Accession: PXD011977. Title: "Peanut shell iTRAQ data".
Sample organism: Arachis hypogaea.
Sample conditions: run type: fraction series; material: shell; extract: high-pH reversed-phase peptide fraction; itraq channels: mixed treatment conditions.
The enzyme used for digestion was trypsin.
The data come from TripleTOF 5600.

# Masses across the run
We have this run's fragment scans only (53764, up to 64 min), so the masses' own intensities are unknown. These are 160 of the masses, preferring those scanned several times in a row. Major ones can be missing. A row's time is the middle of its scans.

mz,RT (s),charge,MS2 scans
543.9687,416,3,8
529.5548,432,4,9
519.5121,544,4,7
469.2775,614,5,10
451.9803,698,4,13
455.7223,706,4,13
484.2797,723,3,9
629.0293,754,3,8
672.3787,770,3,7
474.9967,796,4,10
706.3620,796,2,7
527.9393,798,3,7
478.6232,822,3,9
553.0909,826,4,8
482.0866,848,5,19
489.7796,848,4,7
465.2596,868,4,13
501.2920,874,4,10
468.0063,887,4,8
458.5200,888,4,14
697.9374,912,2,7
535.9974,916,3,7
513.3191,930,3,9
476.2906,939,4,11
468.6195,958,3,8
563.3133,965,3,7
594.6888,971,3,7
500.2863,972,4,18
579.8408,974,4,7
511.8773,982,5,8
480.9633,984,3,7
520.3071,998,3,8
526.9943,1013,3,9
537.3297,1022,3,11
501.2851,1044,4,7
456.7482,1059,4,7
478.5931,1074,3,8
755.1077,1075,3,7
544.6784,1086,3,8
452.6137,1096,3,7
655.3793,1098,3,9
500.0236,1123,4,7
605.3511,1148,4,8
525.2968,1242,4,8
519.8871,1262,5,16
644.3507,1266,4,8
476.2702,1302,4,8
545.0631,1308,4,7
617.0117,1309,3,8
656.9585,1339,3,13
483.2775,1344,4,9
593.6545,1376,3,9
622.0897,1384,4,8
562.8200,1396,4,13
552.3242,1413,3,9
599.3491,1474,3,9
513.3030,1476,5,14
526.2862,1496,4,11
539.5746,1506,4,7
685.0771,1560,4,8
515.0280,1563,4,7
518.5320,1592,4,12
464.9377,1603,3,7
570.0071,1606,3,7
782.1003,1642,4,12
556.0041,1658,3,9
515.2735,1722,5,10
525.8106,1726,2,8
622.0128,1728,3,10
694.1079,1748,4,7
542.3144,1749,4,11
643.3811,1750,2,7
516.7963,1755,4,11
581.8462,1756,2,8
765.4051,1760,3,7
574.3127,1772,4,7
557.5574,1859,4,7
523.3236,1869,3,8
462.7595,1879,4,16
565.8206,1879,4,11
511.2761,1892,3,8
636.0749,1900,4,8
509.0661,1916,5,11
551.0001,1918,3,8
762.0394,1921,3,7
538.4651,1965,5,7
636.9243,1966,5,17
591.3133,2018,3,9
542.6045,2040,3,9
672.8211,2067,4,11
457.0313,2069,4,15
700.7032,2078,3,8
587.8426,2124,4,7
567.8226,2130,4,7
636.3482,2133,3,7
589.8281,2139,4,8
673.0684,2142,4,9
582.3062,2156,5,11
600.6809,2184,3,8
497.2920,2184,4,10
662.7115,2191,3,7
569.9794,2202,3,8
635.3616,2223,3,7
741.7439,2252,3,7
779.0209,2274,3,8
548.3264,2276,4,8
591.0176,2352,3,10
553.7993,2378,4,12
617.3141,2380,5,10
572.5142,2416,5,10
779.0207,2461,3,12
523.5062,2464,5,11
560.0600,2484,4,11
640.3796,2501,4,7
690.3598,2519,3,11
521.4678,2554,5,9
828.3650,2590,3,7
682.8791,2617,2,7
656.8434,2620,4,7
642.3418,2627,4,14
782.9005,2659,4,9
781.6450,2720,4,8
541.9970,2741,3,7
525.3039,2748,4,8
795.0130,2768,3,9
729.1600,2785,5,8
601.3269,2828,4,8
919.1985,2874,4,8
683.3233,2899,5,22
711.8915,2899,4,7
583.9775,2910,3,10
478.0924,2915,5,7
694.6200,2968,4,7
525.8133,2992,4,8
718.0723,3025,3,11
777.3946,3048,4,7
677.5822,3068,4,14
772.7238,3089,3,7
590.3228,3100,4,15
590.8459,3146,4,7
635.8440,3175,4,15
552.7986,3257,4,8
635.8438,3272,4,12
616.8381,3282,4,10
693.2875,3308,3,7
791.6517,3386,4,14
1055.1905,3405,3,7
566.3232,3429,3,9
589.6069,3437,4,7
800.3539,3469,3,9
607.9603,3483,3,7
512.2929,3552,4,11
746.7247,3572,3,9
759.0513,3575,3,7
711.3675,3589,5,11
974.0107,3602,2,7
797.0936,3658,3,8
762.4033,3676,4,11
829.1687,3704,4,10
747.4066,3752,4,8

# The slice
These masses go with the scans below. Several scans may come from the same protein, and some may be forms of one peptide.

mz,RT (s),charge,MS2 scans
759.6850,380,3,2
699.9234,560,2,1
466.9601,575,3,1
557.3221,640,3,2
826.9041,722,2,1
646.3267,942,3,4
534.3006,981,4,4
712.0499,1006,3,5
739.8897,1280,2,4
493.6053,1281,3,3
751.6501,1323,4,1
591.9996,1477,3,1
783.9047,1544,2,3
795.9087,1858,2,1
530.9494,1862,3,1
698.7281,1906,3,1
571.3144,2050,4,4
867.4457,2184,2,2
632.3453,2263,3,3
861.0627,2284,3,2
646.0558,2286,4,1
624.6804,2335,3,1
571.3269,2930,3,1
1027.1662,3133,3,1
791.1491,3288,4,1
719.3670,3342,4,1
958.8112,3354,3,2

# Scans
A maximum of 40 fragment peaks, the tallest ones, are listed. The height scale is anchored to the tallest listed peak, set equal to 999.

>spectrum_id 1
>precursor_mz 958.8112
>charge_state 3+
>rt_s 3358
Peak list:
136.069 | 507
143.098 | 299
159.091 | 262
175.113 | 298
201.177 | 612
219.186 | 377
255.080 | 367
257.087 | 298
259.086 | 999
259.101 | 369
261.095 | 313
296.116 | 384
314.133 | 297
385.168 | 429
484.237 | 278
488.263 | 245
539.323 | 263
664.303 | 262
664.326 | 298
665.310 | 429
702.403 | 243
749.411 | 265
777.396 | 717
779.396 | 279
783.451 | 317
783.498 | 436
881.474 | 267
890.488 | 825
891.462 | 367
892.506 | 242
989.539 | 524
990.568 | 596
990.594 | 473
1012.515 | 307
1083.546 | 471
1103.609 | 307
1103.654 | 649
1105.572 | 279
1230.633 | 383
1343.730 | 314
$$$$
Assigned peaks: 488.263 [y4], 881.474 [b5], 1012.515 [b6], 1083.546 [b7], 1230.633 [b8], 1343.730 [b9]
Candidates, best first: {"[iTRAQ8plex]-QPDHVMAFLLAELGTSGSLDGQQR": "90%"}
Source protein: Eukaryotic translation initiation factor 2 subunit beta (Ahy_B01g051586, A0A445AMK2)

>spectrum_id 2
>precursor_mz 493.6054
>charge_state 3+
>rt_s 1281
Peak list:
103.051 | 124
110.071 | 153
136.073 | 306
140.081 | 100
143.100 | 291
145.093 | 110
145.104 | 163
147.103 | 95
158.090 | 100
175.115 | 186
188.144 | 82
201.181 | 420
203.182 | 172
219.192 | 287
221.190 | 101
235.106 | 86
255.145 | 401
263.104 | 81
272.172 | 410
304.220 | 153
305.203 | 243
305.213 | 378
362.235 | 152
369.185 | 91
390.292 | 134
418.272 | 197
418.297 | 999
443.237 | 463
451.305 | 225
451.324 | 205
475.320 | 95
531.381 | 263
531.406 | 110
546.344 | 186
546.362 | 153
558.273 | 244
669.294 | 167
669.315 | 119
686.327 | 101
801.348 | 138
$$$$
Assigned peaks: 272.172 [y2], 443.237 [y4], 686.327 [y6], 801.348 [y7], 418.297 [b1], 531.381 [b2], 158.090 [y1-NH3], 255.145 [y2-NH3], 369.185 [y3-NH3], 669.294 [y6-NH3], 305.213 [whole tag]
Candidates, best first: {"[iTRAQ8plex]-ILFDQDGNPR": "99%"}
Source protein: non-specific serine/threonine protein kinase (Ahy_A08g039125, A0A445BVR8)

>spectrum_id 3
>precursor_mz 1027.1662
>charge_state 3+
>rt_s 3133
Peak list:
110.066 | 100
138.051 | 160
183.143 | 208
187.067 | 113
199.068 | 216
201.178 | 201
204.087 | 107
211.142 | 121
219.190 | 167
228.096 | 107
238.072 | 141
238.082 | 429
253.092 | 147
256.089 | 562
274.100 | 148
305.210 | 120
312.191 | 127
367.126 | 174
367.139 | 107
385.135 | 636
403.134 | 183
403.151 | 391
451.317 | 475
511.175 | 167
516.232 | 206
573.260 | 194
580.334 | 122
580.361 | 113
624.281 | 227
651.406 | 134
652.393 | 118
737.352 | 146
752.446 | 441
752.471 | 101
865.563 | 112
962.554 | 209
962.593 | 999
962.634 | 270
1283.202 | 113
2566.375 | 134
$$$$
Assigned peaks: 451.317 [y1], 580.361 [y2], 651.406 [y3], 752.446 [y4], 962.593 [y6], 274.100 [b3], 403.151 [b4], 516.232 [b5], 573.260 [b6], 256.089 [b3-H2O], 385.135 [b4-H2O], 253.092 [internal HD], 312.191 [internal PIT]
Candidates, best first: {"[Acetyl]-GSSELGC[Carbamidomethyl]TYASLILHDEEIPITAEK[iTRAQ8plex]": "90%"}
Source protein: 60S acidic ribosomal protein (Ahy_A10g048965, A0A445B6A4)

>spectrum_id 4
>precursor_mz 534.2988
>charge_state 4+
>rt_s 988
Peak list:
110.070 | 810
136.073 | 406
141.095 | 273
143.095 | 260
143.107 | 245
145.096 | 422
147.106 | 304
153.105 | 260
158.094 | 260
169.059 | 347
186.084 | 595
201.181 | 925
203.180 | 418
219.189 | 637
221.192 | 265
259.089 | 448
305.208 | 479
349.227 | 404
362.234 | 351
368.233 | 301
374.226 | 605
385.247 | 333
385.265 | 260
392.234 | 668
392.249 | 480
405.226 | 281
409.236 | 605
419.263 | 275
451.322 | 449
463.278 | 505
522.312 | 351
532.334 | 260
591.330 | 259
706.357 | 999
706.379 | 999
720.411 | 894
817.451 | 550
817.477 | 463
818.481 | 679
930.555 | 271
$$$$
Assigned peaks: 522.312 [y4], 720.411 [y6], 817.477 [y7], 409.236 [y7^2], 930.555 [y8], 392.249 [b1], 463.278 [b2], 591.330 [b3], 706.357 [b4], 158.094 [y1-NH3], 368.233 [y3-NH3], 706.379 [y13-NH3^2], 110.070 [immonium H]
Candidates, best first: {"[iTRAQ8plex]-SAQDIANAELPPTHPIR": "99%"}
Source protein: 14-3-3 domain-containing protein (Ahy_A07g033487, A0A445C9D4)

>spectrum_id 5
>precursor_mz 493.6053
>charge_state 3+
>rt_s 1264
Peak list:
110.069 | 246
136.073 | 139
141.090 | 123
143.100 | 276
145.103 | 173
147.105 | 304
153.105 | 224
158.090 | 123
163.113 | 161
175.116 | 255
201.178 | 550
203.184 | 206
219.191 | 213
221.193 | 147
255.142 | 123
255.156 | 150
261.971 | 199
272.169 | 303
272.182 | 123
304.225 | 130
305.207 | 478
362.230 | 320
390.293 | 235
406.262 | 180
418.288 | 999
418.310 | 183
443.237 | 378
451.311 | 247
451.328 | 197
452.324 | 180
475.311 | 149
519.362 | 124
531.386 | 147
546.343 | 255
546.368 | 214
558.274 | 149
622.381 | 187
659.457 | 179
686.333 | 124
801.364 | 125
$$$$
The same precursor as scan 2 and at about the same time. The peaks in common include that scan's b1, b2, y2, y4, y6 and y7.
Assigned peaks: 175.116 [y1], 272.169 [y2], 443.237 [y4], 558.274 [y5], 686.333 [y6], 801.364 [y7], 418.288 [b1], 531.386 [b2], 158.090 [y1-NH3], 255.142 [y2-NH3]
Candidates, best first: {"[iTRAQ8plex]-ILFDQDGNPR": "99%"}
Source protein: non-specific serine/threonine protein kinase (Ahy_A08g039125, A0A445BVR8)

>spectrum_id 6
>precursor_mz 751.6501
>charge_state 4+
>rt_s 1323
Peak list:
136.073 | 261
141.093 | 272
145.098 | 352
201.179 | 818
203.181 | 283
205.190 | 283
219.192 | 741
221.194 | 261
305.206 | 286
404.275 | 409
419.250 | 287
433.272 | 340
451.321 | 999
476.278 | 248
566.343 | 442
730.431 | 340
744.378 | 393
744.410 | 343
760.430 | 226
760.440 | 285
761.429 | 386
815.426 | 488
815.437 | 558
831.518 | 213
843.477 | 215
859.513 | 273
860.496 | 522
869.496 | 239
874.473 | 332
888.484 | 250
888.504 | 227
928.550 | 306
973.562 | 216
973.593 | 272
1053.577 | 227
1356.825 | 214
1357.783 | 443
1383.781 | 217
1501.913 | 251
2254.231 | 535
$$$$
Assigned peaks: 451.321 [y1], 566.343 [y2], 1357.783 [y6], 874.473 [y10^2], 419.250 [b1], 476.278 [b2], 815.426 [b6]
Candidates, best first: {"[iTRAQ8plex]-NGPGNALTNLDSSTPDK[iTRAQ8plex]FDK[iTRAQ8plex]": "90%"}
Source protein: Peroxidase (Ahy_B04g069825, A0A444ZDN9)

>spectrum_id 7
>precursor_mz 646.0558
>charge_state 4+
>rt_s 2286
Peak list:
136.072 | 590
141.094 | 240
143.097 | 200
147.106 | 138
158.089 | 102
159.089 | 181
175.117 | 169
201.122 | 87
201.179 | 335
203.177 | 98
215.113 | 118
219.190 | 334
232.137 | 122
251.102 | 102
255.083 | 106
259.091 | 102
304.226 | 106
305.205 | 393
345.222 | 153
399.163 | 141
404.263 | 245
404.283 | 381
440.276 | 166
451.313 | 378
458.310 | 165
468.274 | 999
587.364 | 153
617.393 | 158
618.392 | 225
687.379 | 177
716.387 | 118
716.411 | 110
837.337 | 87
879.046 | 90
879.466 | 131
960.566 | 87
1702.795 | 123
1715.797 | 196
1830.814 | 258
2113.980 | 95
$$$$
Assigned peaks: 175.117 [y1], 232.137 [y2], 345.222 [y3], 458.310 [y4], 716.387 [y6], 879.466 [y7], 468.274 [b1], 158.089 [y1-NH3], 215.113 [y2-NH3], 440.276 [a1], 136.072 [immonium Y], 159.089 [immonium W]
Candidates, best first: {"[iTRAQ8plex]-YPWEGSDRDYQYEELLGR isolated at M+1": "80%", "[iTRAQ8plex]-YPWEGSDRDYQ[Deamidated]YEELLGR": "5%"}
The 1 Da shift has two readings: isotope or deamidation.
Source protein: Eukaryotic translation initiation factor 2 subunit beta (Ahy_B01g051586, A0A445AMK2)

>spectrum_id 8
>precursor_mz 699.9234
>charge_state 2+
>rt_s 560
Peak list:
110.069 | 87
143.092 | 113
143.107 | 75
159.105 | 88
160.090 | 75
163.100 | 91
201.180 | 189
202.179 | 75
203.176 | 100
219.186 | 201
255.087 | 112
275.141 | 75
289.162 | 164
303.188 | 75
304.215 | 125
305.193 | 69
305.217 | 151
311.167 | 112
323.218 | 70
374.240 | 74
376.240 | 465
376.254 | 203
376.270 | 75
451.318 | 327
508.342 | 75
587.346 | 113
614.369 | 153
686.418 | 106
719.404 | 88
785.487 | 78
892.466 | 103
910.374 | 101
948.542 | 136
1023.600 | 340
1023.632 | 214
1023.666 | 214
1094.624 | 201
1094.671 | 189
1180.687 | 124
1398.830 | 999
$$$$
Assigned peaks: 451.318 [y1], 614.369 [y2], 1023.600 [y6], 376.254 [b1], 587.346 [b3], 686.418 [b4], 785.487 [b5], 948.542 [b6]
Candidates, best first: {"[iTRAQ8plex]-APNVVYK[iTRAQ8plex]": "99%"}
Source protein: non-specific serine/threonine protein kinase (Ahy_A08g039125, A0A445BVR8)

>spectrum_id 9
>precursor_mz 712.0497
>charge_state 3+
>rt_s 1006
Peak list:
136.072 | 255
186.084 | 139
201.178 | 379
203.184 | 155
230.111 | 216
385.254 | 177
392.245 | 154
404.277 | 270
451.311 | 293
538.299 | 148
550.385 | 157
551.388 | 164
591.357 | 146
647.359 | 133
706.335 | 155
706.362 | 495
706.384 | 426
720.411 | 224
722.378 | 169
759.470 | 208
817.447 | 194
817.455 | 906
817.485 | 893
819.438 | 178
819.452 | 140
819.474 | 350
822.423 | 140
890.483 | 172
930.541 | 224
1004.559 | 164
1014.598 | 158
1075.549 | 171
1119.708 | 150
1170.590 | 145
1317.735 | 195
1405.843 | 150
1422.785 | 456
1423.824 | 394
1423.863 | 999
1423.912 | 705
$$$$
Same neutral mass as scan 4, in a different charge state and at about the same time. Recurring here: that scan's b1, b4, y6 and y8.
Assigned peaks: 385.254 [y3], 720.411 [y6], 817.455 [y7], 930.541 [y8], 392.245 [b1], 706.362 [b4], 819.452 [b5], 890.483 [b6], 1075.549 [b8], 706.384 [prec-NH3^3]
Candidates, best first: {"[iTRAQ8plex]-SAQDIANAELPPTHPIR": "99%"}
Source protein: 14-3-3 domain-containing protein (Ahy_A07g033487, A0A445C9D4)

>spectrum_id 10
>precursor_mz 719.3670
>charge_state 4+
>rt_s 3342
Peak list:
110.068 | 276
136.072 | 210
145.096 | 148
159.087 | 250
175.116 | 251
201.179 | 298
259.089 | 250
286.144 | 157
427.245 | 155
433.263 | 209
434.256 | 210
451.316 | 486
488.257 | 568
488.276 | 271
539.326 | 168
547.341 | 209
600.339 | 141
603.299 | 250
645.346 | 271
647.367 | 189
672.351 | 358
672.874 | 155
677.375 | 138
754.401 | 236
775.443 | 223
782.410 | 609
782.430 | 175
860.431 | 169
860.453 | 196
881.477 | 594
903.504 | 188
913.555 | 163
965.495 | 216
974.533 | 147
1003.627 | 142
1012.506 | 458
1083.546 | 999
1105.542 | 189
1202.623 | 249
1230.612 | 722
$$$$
The same neutral mass as scan 1, in a different charge state and at about the same time. The peaks in common include scan 1's b5, b6, b7, b8 and y4.
Assigned peaks: 175.116 [y1], 488.257 [y4], 860.431 [y8], 1105.542 [y11], 433.263 [b1], 645.346 [b3], 782.410 [b4], 881.477 [b5], 1012.506 [b6], 1083.546 [b7], 1230.612 [b8], 672.351 [b9^2], 286.144 [y2-NH3], 1202.623 [a8], 110.068 [immonium H]
Candidates, best first: {"[iTRAQ8plex]-QPDHVMAFLLAELGTSGSLDGQQR": "99%"}
Source protein: Eukaryotic translation initiation factor 2 subunit beta (Ahy_B01g051586, A0A445AMK2)

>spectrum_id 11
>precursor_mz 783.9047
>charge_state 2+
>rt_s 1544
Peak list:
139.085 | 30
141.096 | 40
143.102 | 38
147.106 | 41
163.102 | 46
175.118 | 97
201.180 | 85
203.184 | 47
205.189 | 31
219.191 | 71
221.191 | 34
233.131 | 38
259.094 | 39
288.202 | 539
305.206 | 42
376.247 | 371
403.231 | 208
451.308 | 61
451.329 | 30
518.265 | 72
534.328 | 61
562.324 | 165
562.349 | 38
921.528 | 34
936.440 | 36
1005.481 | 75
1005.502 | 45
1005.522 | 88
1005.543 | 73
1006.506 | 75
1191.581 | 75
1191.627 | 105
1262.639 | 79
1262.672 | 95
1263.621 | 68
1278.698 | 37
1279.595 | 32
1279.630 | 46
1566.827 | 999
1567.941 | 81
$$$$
Assigned peaks: 175.118 [y1], 288.202 [y2], 403.231 [y3], 518.265 [y4], 1005.502 [y8], 1191.581 [y9], 376.247 [b1], 562.324 [b2], 921.528 [b5], 1279.630 [b8], 534.328 [a2], 1566.827 [prec]
Candidates, best first: {"[iTRAQ8plex]-AWPYVQN[Deamidated]DLR": "98%"}
Source protein: 16 kDa subunit of oxygen evolving system of photosystem II (Ahy_A02g009518, A0A445EH87)

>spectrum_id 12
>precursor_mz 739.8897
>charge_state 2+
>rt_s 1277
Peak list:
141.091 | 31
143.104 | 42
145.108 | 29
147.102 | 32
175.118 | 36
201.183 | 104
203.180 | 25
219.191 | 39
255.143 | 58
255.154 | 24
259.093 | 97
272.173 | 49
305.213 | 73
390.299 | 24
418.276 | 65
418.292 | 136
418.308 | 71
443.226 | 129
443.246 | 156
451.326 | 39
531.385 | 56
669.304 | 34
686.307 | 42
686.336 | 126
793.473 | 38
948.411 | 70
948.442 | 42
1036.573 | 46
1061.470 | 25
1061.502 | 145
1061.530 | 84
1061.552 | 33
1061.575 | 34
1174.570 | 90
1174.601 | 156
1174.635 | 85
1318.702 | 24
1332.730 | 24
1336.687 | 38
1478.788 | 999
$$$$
Same neutral mass as scan 5, in a different charge state and at about the same time. Recurring here: scan 5's b1, b2, y1 and y2.
Assigned peaks: 175.118 [y1], 272.173 [y2], 948.411 [y8], 1061.502 [y9], 418.292 [b1], 531.385 [b2], 793.473 [b4], 1036.573 [b6], 255.143 [y2-NH3], 669.304 [y6-NH3], 390.299 [a1], 1478.788 [prec], 305.213 [whole tag]
Candidates, best first: {"[iTRAQ8plex]-ILFDQDGNPR": "99%"}
Source protein: non-specific serine/threonine protein kinase (Ahy_A08g039125, A0A445BVR8)

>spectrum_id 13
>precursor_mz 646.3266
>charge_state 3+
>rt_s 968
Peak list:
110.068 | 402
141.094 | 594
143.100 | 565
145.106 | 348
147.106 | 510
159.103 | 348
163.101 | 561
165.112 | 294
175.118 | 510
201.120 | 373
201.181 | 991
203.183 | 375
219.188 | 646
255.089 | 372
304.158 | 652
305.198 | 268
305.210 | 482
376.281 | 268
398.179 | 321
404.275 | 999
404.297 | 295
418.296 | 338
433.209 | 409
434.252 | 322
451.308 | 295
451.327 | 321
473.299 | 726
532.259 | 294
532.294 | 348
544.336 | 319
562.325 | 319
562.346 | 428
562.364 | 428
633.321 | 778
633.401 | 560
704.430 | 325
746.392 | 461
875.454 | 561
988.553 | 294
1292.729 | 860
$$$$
Assigned peaks: 175.118 [y1], 304.158 [y2], 433.209 [y3], 633.321 [y5], 746.392 [y6], 875.454 [y7], 404.275 [b1], 562.346 [b3], 704.430 [b5], 473.299 [b2-H2O], 544.336 [b3-H2O], 376.281 [a1], 305.210 [whole tag]
Candidates, best first: {"[iTRAQ8plex]-VSAAADNEELTVEER": "99%"}
Source protein: 14-3-3 domain-containing protein (Ahy_A07g033487, A0A445C9D4)

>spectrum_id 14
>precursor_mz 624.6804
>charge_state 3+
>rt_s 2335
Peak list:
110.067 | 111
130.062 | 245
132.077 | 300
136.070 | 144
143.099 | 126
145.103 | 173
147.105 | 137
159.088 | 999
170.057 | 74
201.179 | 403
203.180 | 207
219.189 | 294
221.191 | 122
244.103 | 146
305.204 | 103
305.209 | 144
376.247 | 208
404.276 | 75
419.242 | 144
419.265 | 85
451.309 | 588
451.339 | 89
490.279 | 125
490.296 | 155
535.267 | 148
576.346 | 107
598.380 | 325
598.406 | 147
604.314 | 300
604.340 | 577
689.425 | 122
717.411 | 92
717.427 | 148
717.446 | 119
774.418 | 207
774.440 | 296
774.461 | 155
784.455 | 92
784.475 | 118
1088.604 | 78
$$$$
Assigned peaks: 598.380 [y2], 784.475 [y3], 376.247 [b1], 490.296 [b2], 604.340 [b3], 717.427 [b4], 774.440 [b5], 1088.604 [b7], 576.346 [a3], 689.425 [a4]
Candidates, best first: {"[iTRAQ8plex]-ANNIGWQWFK[iTRAQ8plex]": "99%"}
Source protein: CAF17 C-terminal domain-containing protein (Ahy_B05g079077, A0A444Z8X5)

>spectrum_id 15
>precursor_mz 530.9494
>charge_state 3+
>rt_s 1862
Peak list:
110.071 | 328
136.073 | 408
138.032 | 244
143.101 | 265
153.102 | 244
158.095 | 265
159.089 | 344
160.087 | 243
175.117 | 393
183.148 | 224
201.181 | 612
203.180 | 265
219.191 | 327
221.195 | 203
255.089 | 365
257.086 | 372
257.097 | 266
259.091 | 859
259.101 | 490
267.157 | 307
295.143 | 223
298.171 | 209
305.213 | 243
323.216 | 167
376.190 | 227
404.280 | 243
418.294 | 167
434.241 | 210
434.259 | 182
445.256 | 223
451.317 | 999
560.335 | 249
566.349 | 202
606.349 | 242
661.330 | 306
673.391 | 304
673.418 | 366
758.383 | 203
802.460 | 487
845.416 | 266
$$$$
Assigned peaks: 175.117 [y1], 445.256 [y4], 661.330 [y6], 758.383 [y7], 845.416 [y8], 295.143 [b2], 158.095 [y1-NH3]
Candidates, best first: {"FFLQPLSPSEAAQR": "85%"}
Source protein: 16 kDa subunit of oxygen evolving system of photosystem II (Ahy_A02g009518, A0A445EH87)

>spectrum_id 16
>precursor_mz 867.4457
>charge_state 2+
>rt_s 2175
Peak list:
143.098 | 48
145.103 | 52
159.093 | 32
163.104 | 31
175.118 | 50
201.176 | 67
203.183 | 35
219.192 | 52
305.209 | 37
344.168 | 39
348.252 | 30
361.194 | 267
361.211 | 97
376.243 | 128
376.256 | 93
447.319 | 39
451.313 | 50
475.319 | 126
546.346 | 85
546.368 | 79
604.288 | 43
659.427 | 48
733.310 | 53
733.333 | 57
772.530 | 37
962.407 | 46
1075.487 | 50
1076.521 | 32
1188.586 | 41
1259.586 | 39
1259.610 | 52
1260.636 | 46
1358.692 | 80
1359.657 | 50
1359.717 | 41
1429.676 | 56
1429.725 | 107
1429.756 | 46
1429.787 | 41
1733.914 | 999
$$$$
Assigned peaks: 175.118 [y1], 361.194 [y2], 604.288 [y4], 733.333 [y5], 962.407 [y7], 1075.487 [y8], 1188.586 [y9], 1259.610 [y10], 1358.692 [y11], 376.256 [b1], 475.319 [b2], 546.346 [b3], 659.427 [b4], 772.530 [b5], 344.168 [y2-NH3], 348.252 [a1], 447.319 [a2], 1733.914 [prec], 159.093 [immonium W]
Candidates, best first: {"[iTRAQ8plex]-AVALLNDEQDWR": "99%"}
Source protein: La-related protein 6A (Ahy_A10g051338, A0A445BCG4)

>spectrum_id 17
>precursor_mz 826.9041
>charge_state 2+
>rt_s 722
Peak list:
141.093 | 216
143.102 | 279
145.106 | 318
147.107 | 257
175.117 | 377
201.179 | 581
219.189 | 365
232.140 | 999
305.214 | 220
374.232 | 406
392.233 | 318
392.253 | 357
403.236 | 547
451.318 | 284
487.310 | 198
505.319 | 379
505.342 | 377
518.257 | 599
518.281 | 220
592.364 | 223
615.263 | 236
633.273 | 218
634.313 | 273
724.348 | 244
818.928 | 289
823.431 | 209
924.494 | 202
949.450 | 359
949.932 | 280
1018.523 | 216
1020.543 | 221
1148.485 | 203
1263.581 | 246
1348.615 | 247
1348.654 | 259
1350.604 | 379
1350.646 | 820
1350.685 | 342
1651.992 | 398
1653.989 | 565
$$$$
Assigned peaks: 175.117 [y1], 403.236 [y3], 518.257 [y4], 633.273 [y5], 1148.485 [y10], 505.319 [b2], 592.364 [b3], 1020.543 [b7], 615.263 [y5-H2O], 487.310 [b2-H2O]
Candidates, best first: {"[iTRAQ8plex]-SISIEADN[Deamidated]DVER": "98%"}
Source protein: Trafficking protein particle complex subunit 11 domain-containing protein (Ahy_A01g003821, A0A445EU04)

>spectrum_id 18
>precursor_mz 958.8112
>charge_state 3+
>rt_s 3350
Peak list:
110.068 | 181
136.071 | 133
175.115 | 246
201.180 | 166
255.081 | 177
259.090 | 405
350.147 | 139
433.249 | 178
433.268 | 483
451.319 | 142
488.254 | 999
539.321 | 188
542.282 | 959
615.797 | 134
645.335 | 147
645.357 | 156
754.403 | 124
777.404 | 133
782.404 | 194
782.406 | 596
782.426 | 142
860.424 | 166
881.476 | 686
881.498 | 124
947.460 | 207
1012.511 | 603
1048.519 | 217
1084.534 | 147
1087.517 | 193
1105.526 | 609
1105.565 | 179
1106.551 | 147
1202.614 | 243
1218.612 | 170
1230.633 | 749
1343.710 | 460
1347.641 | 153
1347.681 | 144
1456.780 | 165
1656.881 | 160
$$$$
The same precursor as scan 1 and at about the same time. Recurring here: that scan's b5, b6, b8, b9 and y4.
Assigned peaks: 488.254 [y4], 860.424 [y8], 947.460 [y9], 1048.519 [y10], 1105.526 [y11], 1218.612 [y12], 1347.641 [y13], 433.268 [b1], 645.357 [b3], 782.406 [b4], 881.476 [b5], 1012.511 [b6], 542.282 [b7^2], 1230.633 [b8], 1343.710 [b9], 1456.780 [b10], 1656.881 [b12], 1087.517 [y11-H2O], 1106.551 [y21-H2O^2], 350.147 [internal PDH]
Candidates, best first: {"[iTRAQ8plex]-QPDHVMAFLLAELGTSGSLDGQQR": "99%"}
Source protein: Eukaryotic translation initiation factor 2 subunit beta (Ahy_B01g051586, A0A445AMK2)

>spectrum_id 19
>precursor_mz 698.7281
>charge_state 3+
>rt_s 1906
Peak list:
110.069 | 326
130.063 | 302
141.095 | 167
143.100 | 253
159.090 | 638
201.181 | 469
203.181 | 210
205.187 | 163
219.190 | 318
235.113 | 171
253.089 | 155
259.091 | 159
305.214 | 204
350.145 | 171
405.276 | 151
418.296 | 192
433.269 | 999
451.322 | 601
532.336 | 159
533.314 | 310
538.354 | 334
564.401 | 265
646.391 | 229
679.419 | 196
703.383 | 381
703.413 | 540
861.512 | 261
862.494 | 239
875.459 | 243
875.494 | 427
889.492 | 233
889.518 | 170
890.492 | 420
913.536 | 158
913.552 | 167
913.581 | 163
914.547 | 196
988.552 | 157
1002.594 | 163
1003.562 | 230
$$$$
Assigned peaks: 451.322 [y1], 538.354 [y2], 418.296 [b1], 533.314 [b2], 875.494 [b5], 988.552 [b6], 305.214 [whole tag]
Candidates, best first: {"[iTRAQ8plex]-LDIDNIPSAAEISK[iTRAQ8plex]": "90%"}
Source protein: Glucose/Sorbosone dehydrogenase domain-containing protein (Ahy_B01g057060, A0A445B069)

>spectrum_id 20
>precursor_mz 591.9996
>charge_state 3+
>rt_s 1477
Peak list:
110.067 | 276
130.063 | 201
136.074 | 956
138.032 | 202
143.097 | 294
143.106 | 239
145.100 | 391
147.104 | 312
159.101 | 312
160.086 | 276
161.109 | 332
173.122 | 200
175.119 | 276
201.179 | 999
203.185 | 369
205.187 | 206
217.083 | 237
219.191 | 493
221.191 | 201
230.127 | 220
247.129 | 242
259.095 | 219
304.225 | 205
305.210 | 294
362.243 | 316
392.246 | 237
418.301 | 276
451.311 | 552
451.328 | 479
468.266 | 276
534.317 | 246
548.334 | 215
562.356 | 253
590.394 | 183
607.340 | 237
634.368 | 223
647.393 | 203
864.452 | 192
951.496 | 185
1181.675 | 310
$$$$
Assigned peaks: 451.311 [y1], 392.246 [b1], 634.368 [b3], 864.452 [b5], 951.496 [b6], 562.356 [y2-NH3], 305.210 [whole tag]
Candidates, best first: {"[iTRAQ8plex]-SEITESLMQK[iTRAQ8plex]": "90%"}
Source protein: Ketoreductase domain-containing protein (Ahy_B02g060234, A0A445AI09)

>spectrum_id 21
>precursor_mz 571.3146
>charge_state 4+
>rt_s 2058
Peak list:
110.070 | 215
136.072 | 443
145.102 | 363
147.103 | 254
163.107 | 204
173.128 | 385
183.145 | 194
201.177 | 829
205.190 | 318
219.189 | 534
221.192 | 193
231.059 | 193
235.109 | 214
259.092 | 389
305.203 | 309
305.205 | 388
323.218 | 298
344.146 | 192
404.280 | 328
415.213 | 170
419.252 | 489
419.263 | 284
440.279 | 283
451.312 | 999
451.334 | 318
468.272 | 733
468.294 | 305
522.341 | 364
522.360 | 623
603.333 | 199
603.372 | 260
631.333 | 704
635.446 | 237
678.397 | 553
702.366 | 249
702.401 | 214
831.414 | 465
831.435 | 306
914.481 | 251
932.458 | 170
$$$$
Assigned peaks: 451.312 [y1], 522.360 [y2], 635.446 [y3], 468.272 [b1], 631.333 [b2], 702.366 [b3], 831.414 [b4], 932.458 [b5], 440.279 [a1], 603.333 [a2], 136.072 [immonium Y]
Candidates, best first: {"[iTRAQ8plex]-YYAETVSSLNDVLAK[iTRAQ8plex] isolated at M+1": "80%", "[iTRAQ8plex]-YYAETVSSLN[Deamidated]DVLAK[iTRAQ8plex]": "15%"}
The 1 Da shift has two readings: isotope or deamidation.
Source protein: 16 kDa subunit of oxygen evolving system of photosystem II (Ahy_A02g009518, A0A445EH87)

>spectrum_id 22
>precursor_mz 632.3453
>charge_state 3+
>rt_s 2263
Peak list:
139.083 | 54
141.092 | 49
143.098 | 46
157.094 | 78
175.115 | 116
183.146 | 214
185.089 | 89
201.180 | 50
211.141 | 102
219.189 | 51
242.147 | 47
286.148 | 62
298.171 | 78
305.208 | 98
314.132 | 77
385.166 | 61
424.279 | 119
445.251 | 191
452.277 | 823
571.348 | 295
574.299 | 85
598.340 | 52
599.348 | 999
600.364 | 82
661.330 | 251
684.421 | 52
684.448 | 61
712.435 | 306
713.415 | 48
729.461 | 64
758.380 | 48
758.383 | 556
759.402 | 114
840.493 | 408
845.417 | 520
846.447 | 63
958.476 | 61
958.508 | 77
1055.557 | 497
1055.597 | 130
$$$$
Compared with scan 15, the neutral mass is about 304.19 Da heavier. Recurring here: scan 15's y4, y6, y7 and y8.
Assigned peaks: 445.251 [y4], 574.299 [y5], 661.330 [y6], 758.380 [y7], 845.417 [y8], 958.508 [y9], 1055.557 [y10], 452.277 [b1], 599.348 [b2], 712.435 [b3], 840.493 [b4], 286.148 [y2-NH3], 424.279 [a1], 571.348 [a2], 684.448 [a3]
Candidates, best first: {"[iTRAQ8plex]-FFLQPLSPSEAAQR": "99%"}
Source protein: 16 kDa subunit of oxygen evolving system of photosystem II (Ahy_A02g009518, A0A445EH87)

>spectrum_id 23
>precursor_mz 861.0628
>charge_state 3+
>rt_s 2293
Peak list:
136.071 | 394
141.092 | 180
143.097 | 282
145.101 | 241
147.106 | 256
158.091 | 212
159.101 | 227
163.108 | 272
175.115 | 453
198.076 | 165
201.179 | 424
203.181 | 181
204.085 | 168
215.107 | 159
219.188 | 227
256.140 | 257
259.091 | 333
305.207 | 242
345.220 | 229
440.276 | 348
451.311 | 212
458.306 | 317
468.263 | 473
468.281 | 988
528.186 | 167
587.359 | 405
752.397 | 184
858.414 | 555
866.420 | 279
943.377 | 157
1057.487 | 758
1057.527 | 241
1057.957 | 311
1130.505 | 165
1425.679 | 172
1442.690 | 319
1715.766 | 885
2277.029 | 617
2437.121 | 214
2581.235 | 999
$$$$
Assigned peaks: 345.220 [y3], 458.306 [y4], 587.359 [y5], 1442.690 [y11], 1057.487 [y17^2], 468.281 [b1], 158.091 [y1-NH3], 1425.679 [y11-NH3], 440.276 [a1], 2581.235 [prec]
Candidates, best first: {"[iTRAQ8plex]-YPWEGSDRDYQ[Deamidated]YEELLGR": "45%"}
Source protein: Eukaryotic translation initiation factor 2 subunit beta (Ahy_B01g051586, A0A445AMK2), if the peptide is right

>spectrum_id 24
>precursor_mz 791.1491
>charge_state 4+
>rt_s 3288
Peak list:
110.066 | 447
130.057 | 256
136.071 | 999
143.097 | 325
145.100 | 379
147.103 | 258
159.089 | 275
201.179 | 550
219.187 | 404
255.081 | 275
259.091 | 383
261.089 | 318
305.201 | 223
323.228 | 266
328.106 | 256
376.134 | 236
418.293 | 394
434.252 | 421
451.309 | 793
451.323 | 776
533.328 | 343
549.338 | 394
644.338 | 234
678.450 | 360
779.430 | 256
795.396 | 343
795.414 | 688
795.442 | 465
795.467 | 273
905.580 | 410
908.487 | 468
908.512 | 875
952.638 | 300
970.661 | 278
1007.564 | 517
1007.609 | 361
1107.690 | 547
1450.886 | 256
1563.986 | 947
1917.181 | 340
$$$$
Assigned peaks: 451.323 [y1], 678.450 [y3], 905.580 [y5], 434.252 [b1], 533.328 [b2], 795.414 [b4], 908.512 [b5], 1007.564 [b6]
Candidates, best first: {"[iTRAQ8plex]-EVFDLVMEDSVSETNEQLNNLK[iTRAQ8plex]": "90%"}
Source protein: Trafficking protein particle complex subunit 11 domain-containing protein (Ahy_A01g003821, A0A445EU04)

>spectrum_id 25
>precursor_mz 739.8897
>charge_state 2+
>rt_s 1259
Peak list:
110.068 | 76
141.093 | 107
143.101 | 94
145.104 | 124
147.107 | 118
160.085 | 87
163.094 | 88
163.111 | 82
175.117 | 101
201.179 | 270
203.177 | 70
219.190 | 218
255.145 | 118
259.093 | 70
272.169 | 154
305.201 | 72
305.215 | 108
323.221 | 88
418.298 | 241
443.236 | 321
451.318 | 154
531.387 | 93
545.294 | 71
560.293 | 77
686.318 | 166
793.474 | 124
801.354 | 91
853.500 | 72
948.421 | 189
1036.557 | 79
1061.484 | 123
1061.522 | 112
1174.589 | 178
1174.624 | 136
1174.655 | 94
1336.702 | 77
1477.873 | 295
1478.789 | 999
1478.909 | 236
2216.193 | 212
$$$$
The same precursor as scan 12 and at about the same time. The peaks in common include scan 12's b1, b2, b4, b6, y1, y2, y8 and y9.
Assigned peaks: 175.117 [y1], 272.169 [y2], 443.236 [y4], 686.318 [y6], 801.354 [y7], 948.421 [y8], 1061.484 [y9], 418.298 [b1], 531.387 [b2], 793.474 [b4], 1036.557 [b6], 255.145 [y2-NH3], 1478.789 [prec]
Candidates, best first: {"[iTRAQ8plex]-ILFDQDGNPR": "99%"}
Source protein: non-specific serine/threonine protein kinase (Ahy_A08g039125, A0A445BVR8)

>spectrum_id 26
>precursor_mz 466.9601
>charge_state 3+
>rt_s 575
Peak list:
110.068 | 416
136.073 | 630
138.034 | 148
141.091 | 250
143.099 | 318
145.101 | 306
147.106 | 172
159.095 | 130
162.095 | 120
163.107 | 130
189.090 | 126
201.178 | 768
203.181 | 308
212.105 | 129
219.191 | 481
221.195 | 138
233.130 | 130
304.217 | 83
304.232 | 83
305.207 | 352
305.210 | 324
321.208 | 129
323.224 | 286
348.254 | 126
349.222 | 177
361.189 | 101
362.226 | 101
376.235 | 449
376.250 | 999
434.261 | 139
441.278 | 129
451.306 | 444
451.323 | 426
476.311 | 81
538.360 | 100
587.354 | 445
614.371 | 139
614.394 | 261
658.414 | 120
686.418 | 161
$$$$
The same neutral mass as scan 8, at another charge and at about the same time. The peaks in common include that scan's b1, b3, b4, y1 and y2.
Assigned peaks: 451.323 [y1], 614.371 [y2], 376.250 [b1], 587.354 [b3], 686.418 [b4], 348.254 [a1], 136.073 [immonium Y]
Candidates, best first: {"[iTRAQ8plex]-APNVVYK[iTRAQ8plex]": "95%"}
Source protein: non-specific serine/threonine protein kinase (Ahy_A08g039125, A0A445BVR8)

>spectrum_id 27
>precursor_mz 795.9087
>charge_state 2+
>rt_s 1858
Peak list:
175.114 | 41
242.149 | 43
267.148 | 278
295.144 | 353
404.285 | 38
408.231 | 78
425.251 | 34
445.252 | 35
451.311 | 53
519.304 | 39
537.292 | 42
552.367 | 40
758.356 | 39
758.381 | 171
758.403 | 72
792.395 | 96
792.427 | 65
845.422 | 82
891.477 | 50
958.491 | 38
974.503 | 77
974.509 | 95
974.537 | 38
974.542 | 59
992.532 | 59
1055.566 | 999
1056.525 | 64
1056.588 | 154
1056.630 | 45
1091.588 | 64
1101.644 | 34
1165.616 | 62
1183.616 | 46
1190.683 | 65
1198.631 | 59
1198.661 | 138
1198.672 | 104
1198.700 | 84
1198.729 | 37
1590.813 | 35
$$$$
The same neutral mass as scan 15, in a different charge state and at about the same time. Shared peaks include that scan's b2, y4, y7 and y8.
Assigned peaks: 445.252 [y4], 758.381 [y7], 845.422 [y8], 958.491 [y9], 1055.566 [y10], 1183.616 [y11], 295.144 [b2], 408.231 [b3], 1165.616 [y11-H2O], 267.148 [a2], 242.149 [internal LQ]
Candidates, best first: {"FFLQPLSPSEAAQR": "99%"}
Source protein: 16 kDa subunit of oxygen evolving system of photosystem II (Ahy_A02g009518, A0A445EH87)

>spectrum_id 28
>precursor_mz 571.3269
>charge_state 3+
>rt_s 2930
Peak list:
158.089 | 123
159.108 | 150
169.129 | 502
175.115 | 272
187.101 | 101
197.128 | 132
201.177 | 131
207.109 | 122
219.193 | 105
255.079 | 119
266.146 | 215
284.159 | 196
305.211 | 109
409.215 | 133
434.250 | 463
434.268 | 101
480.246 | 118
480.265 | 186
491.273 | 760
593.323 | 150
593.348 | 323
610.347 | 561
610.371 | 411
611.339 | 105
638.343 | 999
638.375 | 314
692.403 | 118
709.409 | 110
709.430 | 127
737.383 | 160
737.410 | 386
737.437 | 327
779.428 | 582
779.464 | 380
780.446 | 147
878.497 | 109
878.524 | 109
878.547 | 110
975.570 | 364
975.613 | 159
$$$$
Assigned peaks: 175.115 [y1], 409.215 [y3], 480.265 [y4], 593.348 [y5], 692.403 [y6], 779.428 [y7], 878.497 [y8], 975.570 [y9], 611.339 [y11^2], 434.250 [b1], 491.273 [b2], 638.343 [b3], 737.410 [b4], 158.089 [y1-NH3], 610.347 [a3], 709.409 [a4], 197.128 [internal VP], 266.146 [internal PVS-H2O], 284.159 [internal PVS], 305.211 [whole tag]
Candidates, best first: {"[iTRAQ8plex]-EGFVPVSVIASFR": "99%"}
Source protein: La-related protein 6A (Ahy_A10g051338, A0A445BCG4)

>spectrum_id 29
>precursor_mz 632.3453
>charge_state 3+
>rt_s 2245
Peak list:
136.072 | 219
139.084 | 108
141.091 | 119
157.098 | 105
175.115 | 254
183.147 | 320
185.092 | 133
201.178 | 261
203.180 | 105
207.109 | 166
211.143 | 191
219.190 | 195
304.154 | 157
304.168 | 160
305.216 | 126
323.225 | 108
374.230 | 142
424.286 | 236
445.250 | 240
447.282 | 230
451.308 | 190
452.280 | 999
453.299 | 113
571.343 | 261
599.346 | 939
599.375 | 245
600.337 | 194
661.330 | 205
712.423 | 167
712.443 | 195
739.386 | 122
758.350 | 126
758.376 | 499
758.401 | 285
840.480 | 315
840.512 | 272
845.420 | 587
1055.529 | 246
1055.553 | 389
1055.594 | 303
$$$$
The same precursor as scan 22 and at about the same time. Recurring here: scan 22's b2, b3, b4, y4, y6, y7, y8 and y10.
Assigned peaks: 445.250 [y4], 661.330 [y6], 758.376 [y7], 845.420 [y8], 1055.553 [y10], 452.280 [b1], 599.346 [b2], 712.443 [b3], 840.480 [b4], 424.286 [a1], 157.098 [internal SP-CO], 183.147 [internal PL-CO], 185.092 [internal SP], 211.143 [internal PL]
Candidates, best first: {"[iTRAQ8plex]-FFLQPLSPSEAAQR": "99%"}
Source protein: 16 kDa subunit of oxygen evolving system of photosystem II (Ahy_A02g009518, A0A445EH87)

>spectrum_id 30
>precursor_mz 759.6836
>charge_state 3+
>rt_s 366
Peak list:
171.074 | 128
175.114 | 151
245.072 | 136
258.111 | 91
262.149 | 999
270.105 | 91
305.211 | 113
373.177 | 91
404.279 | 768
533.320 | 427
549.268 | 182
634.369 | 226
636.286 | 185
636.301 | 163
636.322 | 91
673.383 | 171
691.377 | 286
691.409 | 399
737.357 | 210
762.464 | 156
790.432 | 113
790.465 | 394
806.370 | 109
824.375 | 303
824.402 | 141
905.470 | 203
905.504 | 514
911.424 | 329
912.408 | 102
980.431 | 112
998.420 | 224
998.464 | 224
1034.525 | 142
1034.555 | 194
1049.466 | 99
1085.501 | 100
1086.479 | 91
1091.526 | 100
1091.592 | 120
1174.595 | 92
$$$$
Assigned peaks: 262.149 [y2], 549.268 [y5], 636.301 [y6], 737.357 [y7], 824.375 [y8], 911.424 [y9], 998.420 [y10], 404.279 [b1], 533.320 [b2], 634.369 [b3], 790.465 [b5], 905.504 [b6], 1034.525 [b7], 806.370 [y8-H2O], 980.431 [y10-H2O], 673.383 [b4-H2O], 1174.595 [b9-H2O], 762.464 [a5], 305.211 [whole tag]
Candidates, best first: {"[iTRAQ8plex]-VETGVDEGTSSSSTSTADSR": "99%"}
Source protein: RING-type E3 ubiquitin transferase (Ahy_A01g003294, A0A445ET05)

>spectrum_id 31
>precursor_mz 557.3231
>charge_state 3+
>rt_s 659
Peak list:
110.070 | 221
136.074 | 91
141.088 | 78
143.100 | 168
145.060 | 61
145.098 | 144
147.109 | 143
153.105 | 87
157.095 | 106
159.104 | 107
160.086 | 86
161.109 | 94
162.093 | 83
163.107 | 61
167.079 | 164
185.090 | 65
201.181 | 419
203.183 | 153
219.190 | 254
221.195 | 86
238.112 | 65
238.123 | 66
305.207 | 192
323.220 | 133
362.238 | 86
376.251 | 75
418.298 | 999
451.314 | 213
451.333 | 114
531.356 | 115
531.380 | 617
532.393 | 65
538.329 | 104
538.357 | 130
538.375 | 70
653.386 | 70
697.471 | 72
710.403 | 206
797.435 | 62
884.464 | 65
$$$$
Assigned peaks: 451.314 [y1], 538.357 [y2], 653.386 [y3], 710.403 [y4], 797.435 [y5], 884.464 [y6], 418.298 [b1], 531.380 [b2]
Candidates, best first: {"[iTRAQ8plex]-LIPSASSGDSK[iTRAQ8plex]": "99%"}
Source protein: 14-3-3 domain-containing protein (Ahy_A07g033487, A0A445C9D4)

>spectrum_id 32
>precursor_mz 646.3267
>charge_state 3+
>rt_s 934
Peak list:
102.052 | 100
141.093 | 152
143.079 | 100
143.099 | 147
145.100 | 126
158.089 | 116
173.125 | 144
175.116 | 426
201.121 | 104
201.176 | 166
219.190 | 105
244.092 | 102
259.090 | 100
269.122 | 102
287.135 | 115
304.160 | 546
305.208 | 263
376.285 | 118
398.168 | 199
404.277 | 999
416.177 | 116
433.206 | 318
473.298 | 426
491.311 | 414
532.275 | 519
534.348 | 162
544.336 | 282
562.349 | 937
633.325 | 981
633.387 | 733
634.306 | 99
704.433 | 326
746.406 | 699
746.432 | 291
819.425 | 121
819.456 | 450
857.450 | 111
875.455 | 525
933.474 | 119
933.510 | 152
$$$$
The same precursor as scan 13. The peaks in common include that scan's b3, b5, y1, y2, y3, y5, y6 and y7.
Assigned peaks: 175.116 [y1], 304.160 [y2], 433.206 [y3], 532.275 [y4], 633.325 [y5], 746.406 [y6], 875.455 [y7], 404.277 [b1], 491.311 [b2], 562.349 [b3], 633.387 [b4], 704.433 [b5], 819.456 [b6], 933.510 [b7], 287.135 [y2-NH3], 416.177 [y3-NH3], 857.450 [y7-H2O], 473.298 [b2-H2O], 544.336 [b3-H2O], 376.285 [a1], 534.348 [a3], 244.092 [internal NE]
Candidates, best first: {"[iTRAQ8plex]-VSAAADNEELTVEER": "99%"}
Source protein: 14-3-3 domain-containing protein (Ahy_A07g033487, A0A445C9D4)

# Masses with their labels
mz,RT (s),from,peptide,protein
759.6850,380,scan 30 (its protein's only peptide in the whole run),[iTRAQ8plex]-VETGVDEGTSSSSTSTADSR,RING-type E3 ubiquitin transferase (A0A445ET05) (rests on one peptide)
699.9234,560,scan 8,[iTRAQ8plex]-APNVVYK[iTRAQ8plex],non-specific serine/threonine protein kinase (A0A445BVR8)
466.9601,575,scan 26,[iTRAQ8plex]-APNVVYK[iTRAQ8plex],non-specific serine/threonine protein kinase (A0A445BVR8)
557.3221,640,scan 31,[iTRAQ8plex]-LIPSASSGDSK[iTRAQ8plex],14-3-3 domain-containing protein (A0A445C9D4)
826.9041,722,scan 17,[iTRAQ8plex]-SISIEADN[Deamidated]DVER,Trafficking protein particle complex subunit 11 domain-containing protein (A0A445EU04)
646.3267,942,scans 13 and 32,[iTRAQ8plex]-VSAAADNEELTVEER,14-3-3 domain-containing protein (A0A445C9D4)
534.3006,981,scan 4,[iTRAQ8plex]-SAQDIANAELPPTHPIR,14-3-3 domain-containing protein (A0A445C9D4)
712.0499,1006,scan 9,[iTRAQ8plex]-SAQDIANAELPPTHPIR,14-3-3 domain-containing protein (A0A445C9D4)
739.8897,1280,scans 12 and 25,[iTRAQ8plex]-ILFDQDGNPR,non-specific serine/threonine protein kinase (A0A445BVR8)
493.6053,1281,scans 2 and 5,[iTRAQ8plex]-ILFDQDGNPR,non-specific serine/threonine protein kinase (A0A445BVR8)
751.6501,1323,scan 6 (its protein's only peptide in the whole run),[iTRAQ8plex]-NGPGNALTNLDSSTPDK[iTRAQ8plex]FDK[iTRAQ8plex],Peroxidase (A0A444ZDN9) (rests on one peptide)
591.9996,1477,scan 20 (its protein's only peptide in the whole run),[iTRAQ8plex]-SEITESLMQK[iTRAQ8plex],Ketoreductase domain-containing protein (A0A445AI09) (rests on one peptide)
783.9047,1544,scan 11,[iTRAQ8plex]-AWPYVQN[Deamidated]DLR,16 kDa subunit of oxygen evolving system of photosystem II (A0A445EH87)
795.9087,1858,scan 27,FFLQPLSPSEAAQR,16 kDa subunit of oxygen evolving system of photosystem II (A0A445EH87)
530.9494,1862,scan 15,FFLQPLSPSEAAQR,16 kDa subunit of oxygen evolving system of photosystem II (A0A445EH87)
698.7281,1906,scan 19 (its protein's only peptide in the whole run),[iTRAQ8plex]-LDIDNIPSAAEISK[iTRAQ8plex],Glucose/Sorbosone dehydrogenase domain-containing protein (A0A445B069) (rests on one peptide)
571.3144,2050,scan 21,[iTRAQ8plex]-YYAETVSSLNDVLAK[iTRAQ8plex] isolated at M+1 (uncertain),16 kDa subunit of oxygen evolving system of photosystem II (A0A445EH87)
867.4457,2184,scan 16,[iTRAQ8plex]-AVALLNDEQDWR,La-related protein 6A (A0A445BCG4)
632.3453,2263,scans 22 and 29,[iTRAQ8plex]-FFLQPLSPSEAAQR,16 kDa subunit of oxygen evolving system of photosystem II (A0A445EH87)
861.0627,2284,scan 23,[iTRAQ8plex]-YPWEGSDRDYQ[Deamidated]YEELLGR (only a guess),"Eukaryotic translation initiation factor 2 subunit beta (A0A445AMK2), if the peptide is right"
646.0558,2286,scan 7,[iTRAQ8plex]-YPWEGSDRDYQYEELLGR isolated at M+1 (uncertain),Eukaryotic translation initiation factor 2 subunit beta (A0A445AMK2)
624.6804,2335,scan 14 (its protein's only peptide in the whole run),[iTRAQ8plex]-ANNIGWQWFK[iTRAQ8plex],CAF17 C-terminal domain-containing protein (A0A444Z8X5) (rests on one peptide)
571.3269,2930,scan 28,[iTRAQ8plex]-EGFVPVSVIASFR,La-related protein 6A (A0A445BCG4)
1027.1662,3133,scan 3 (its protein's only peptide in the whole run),[Acetyl]-GSSELGC[Carbamidomethyl]TYASLILHDEEIPITAEK[iTRAQ8plex],60S acidic ribosomal protein (A0A445B6A4) (rests on one peptide)
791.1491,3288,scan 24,[iTRAQ8plex]-EVFDLVMEDSVSETNEQLNNLK[iTRAQ8plex],Trafficking protein particle complex subunit 11 domain-containing protein (A0A445EU04)
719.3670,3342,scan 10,[iTRAQ8plex]-QPDHVMAFLLAELGTSGSLDGQQR,Eukaryotic translation initiation factor 2 subunit beta (A0A445AMK2)
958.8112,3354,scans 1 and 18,[iTRAQ8plex]-QPDHVMAFLLAELGTSGSLDGQQR,Eukaryotic translation initiation factor 2 subunit beta (A0A445AMK2)

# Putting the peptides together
- Scans 1, 7, 10 and 18: 2 peptides of Eukaryotic translation initiation factor 2 subunit beta (Ahy_B01g051586, A0A445AMK2). These scans cover residues 104-121 and 170-193 of its 267 residues. Scan 23 may belong here too.
- Scans 2, 5, 8, 12, 25 and 26: 2 peptides of non-specific serine/threonine protein kinase (Ahy_A08g039125, A0A445BVR8). These scans cover residues 73-79 and 223-232 of its 527 residues.
- Scans 4, 9, 13, 31 and 32: 3 peptides of 14-3-3 domain-containing protein (Ahy_A07g033487, A0A445C9D4). These scans cover residues 34-48, 114-124 and 160-176 of its 305 residues.
- Scans 11, 15, 21, 22, 27 and 29: 3 peptides of 16 kDa subunit of oxygen evolving system of photosystem II (Ahy_A02g009518, A0A445EH87). These scans cover residues 125-138, 157-166 and 220-234 of its 236 residues.
- Scans 16 and 28: 2 peptides of La-related protein 6A (Ahy_A10g051338, A0A445BCG4). These scans cover residues 141-153 and 269-280 of its 410 residues.
- Scans 17 and 24: 2 peptides of Trafficking protein particle complex subunit 11 domain-containing protein (Ahy_A01g003821, A0A445EU04). These scans cover residues 556-577 and 966-977 of its 1184 residues.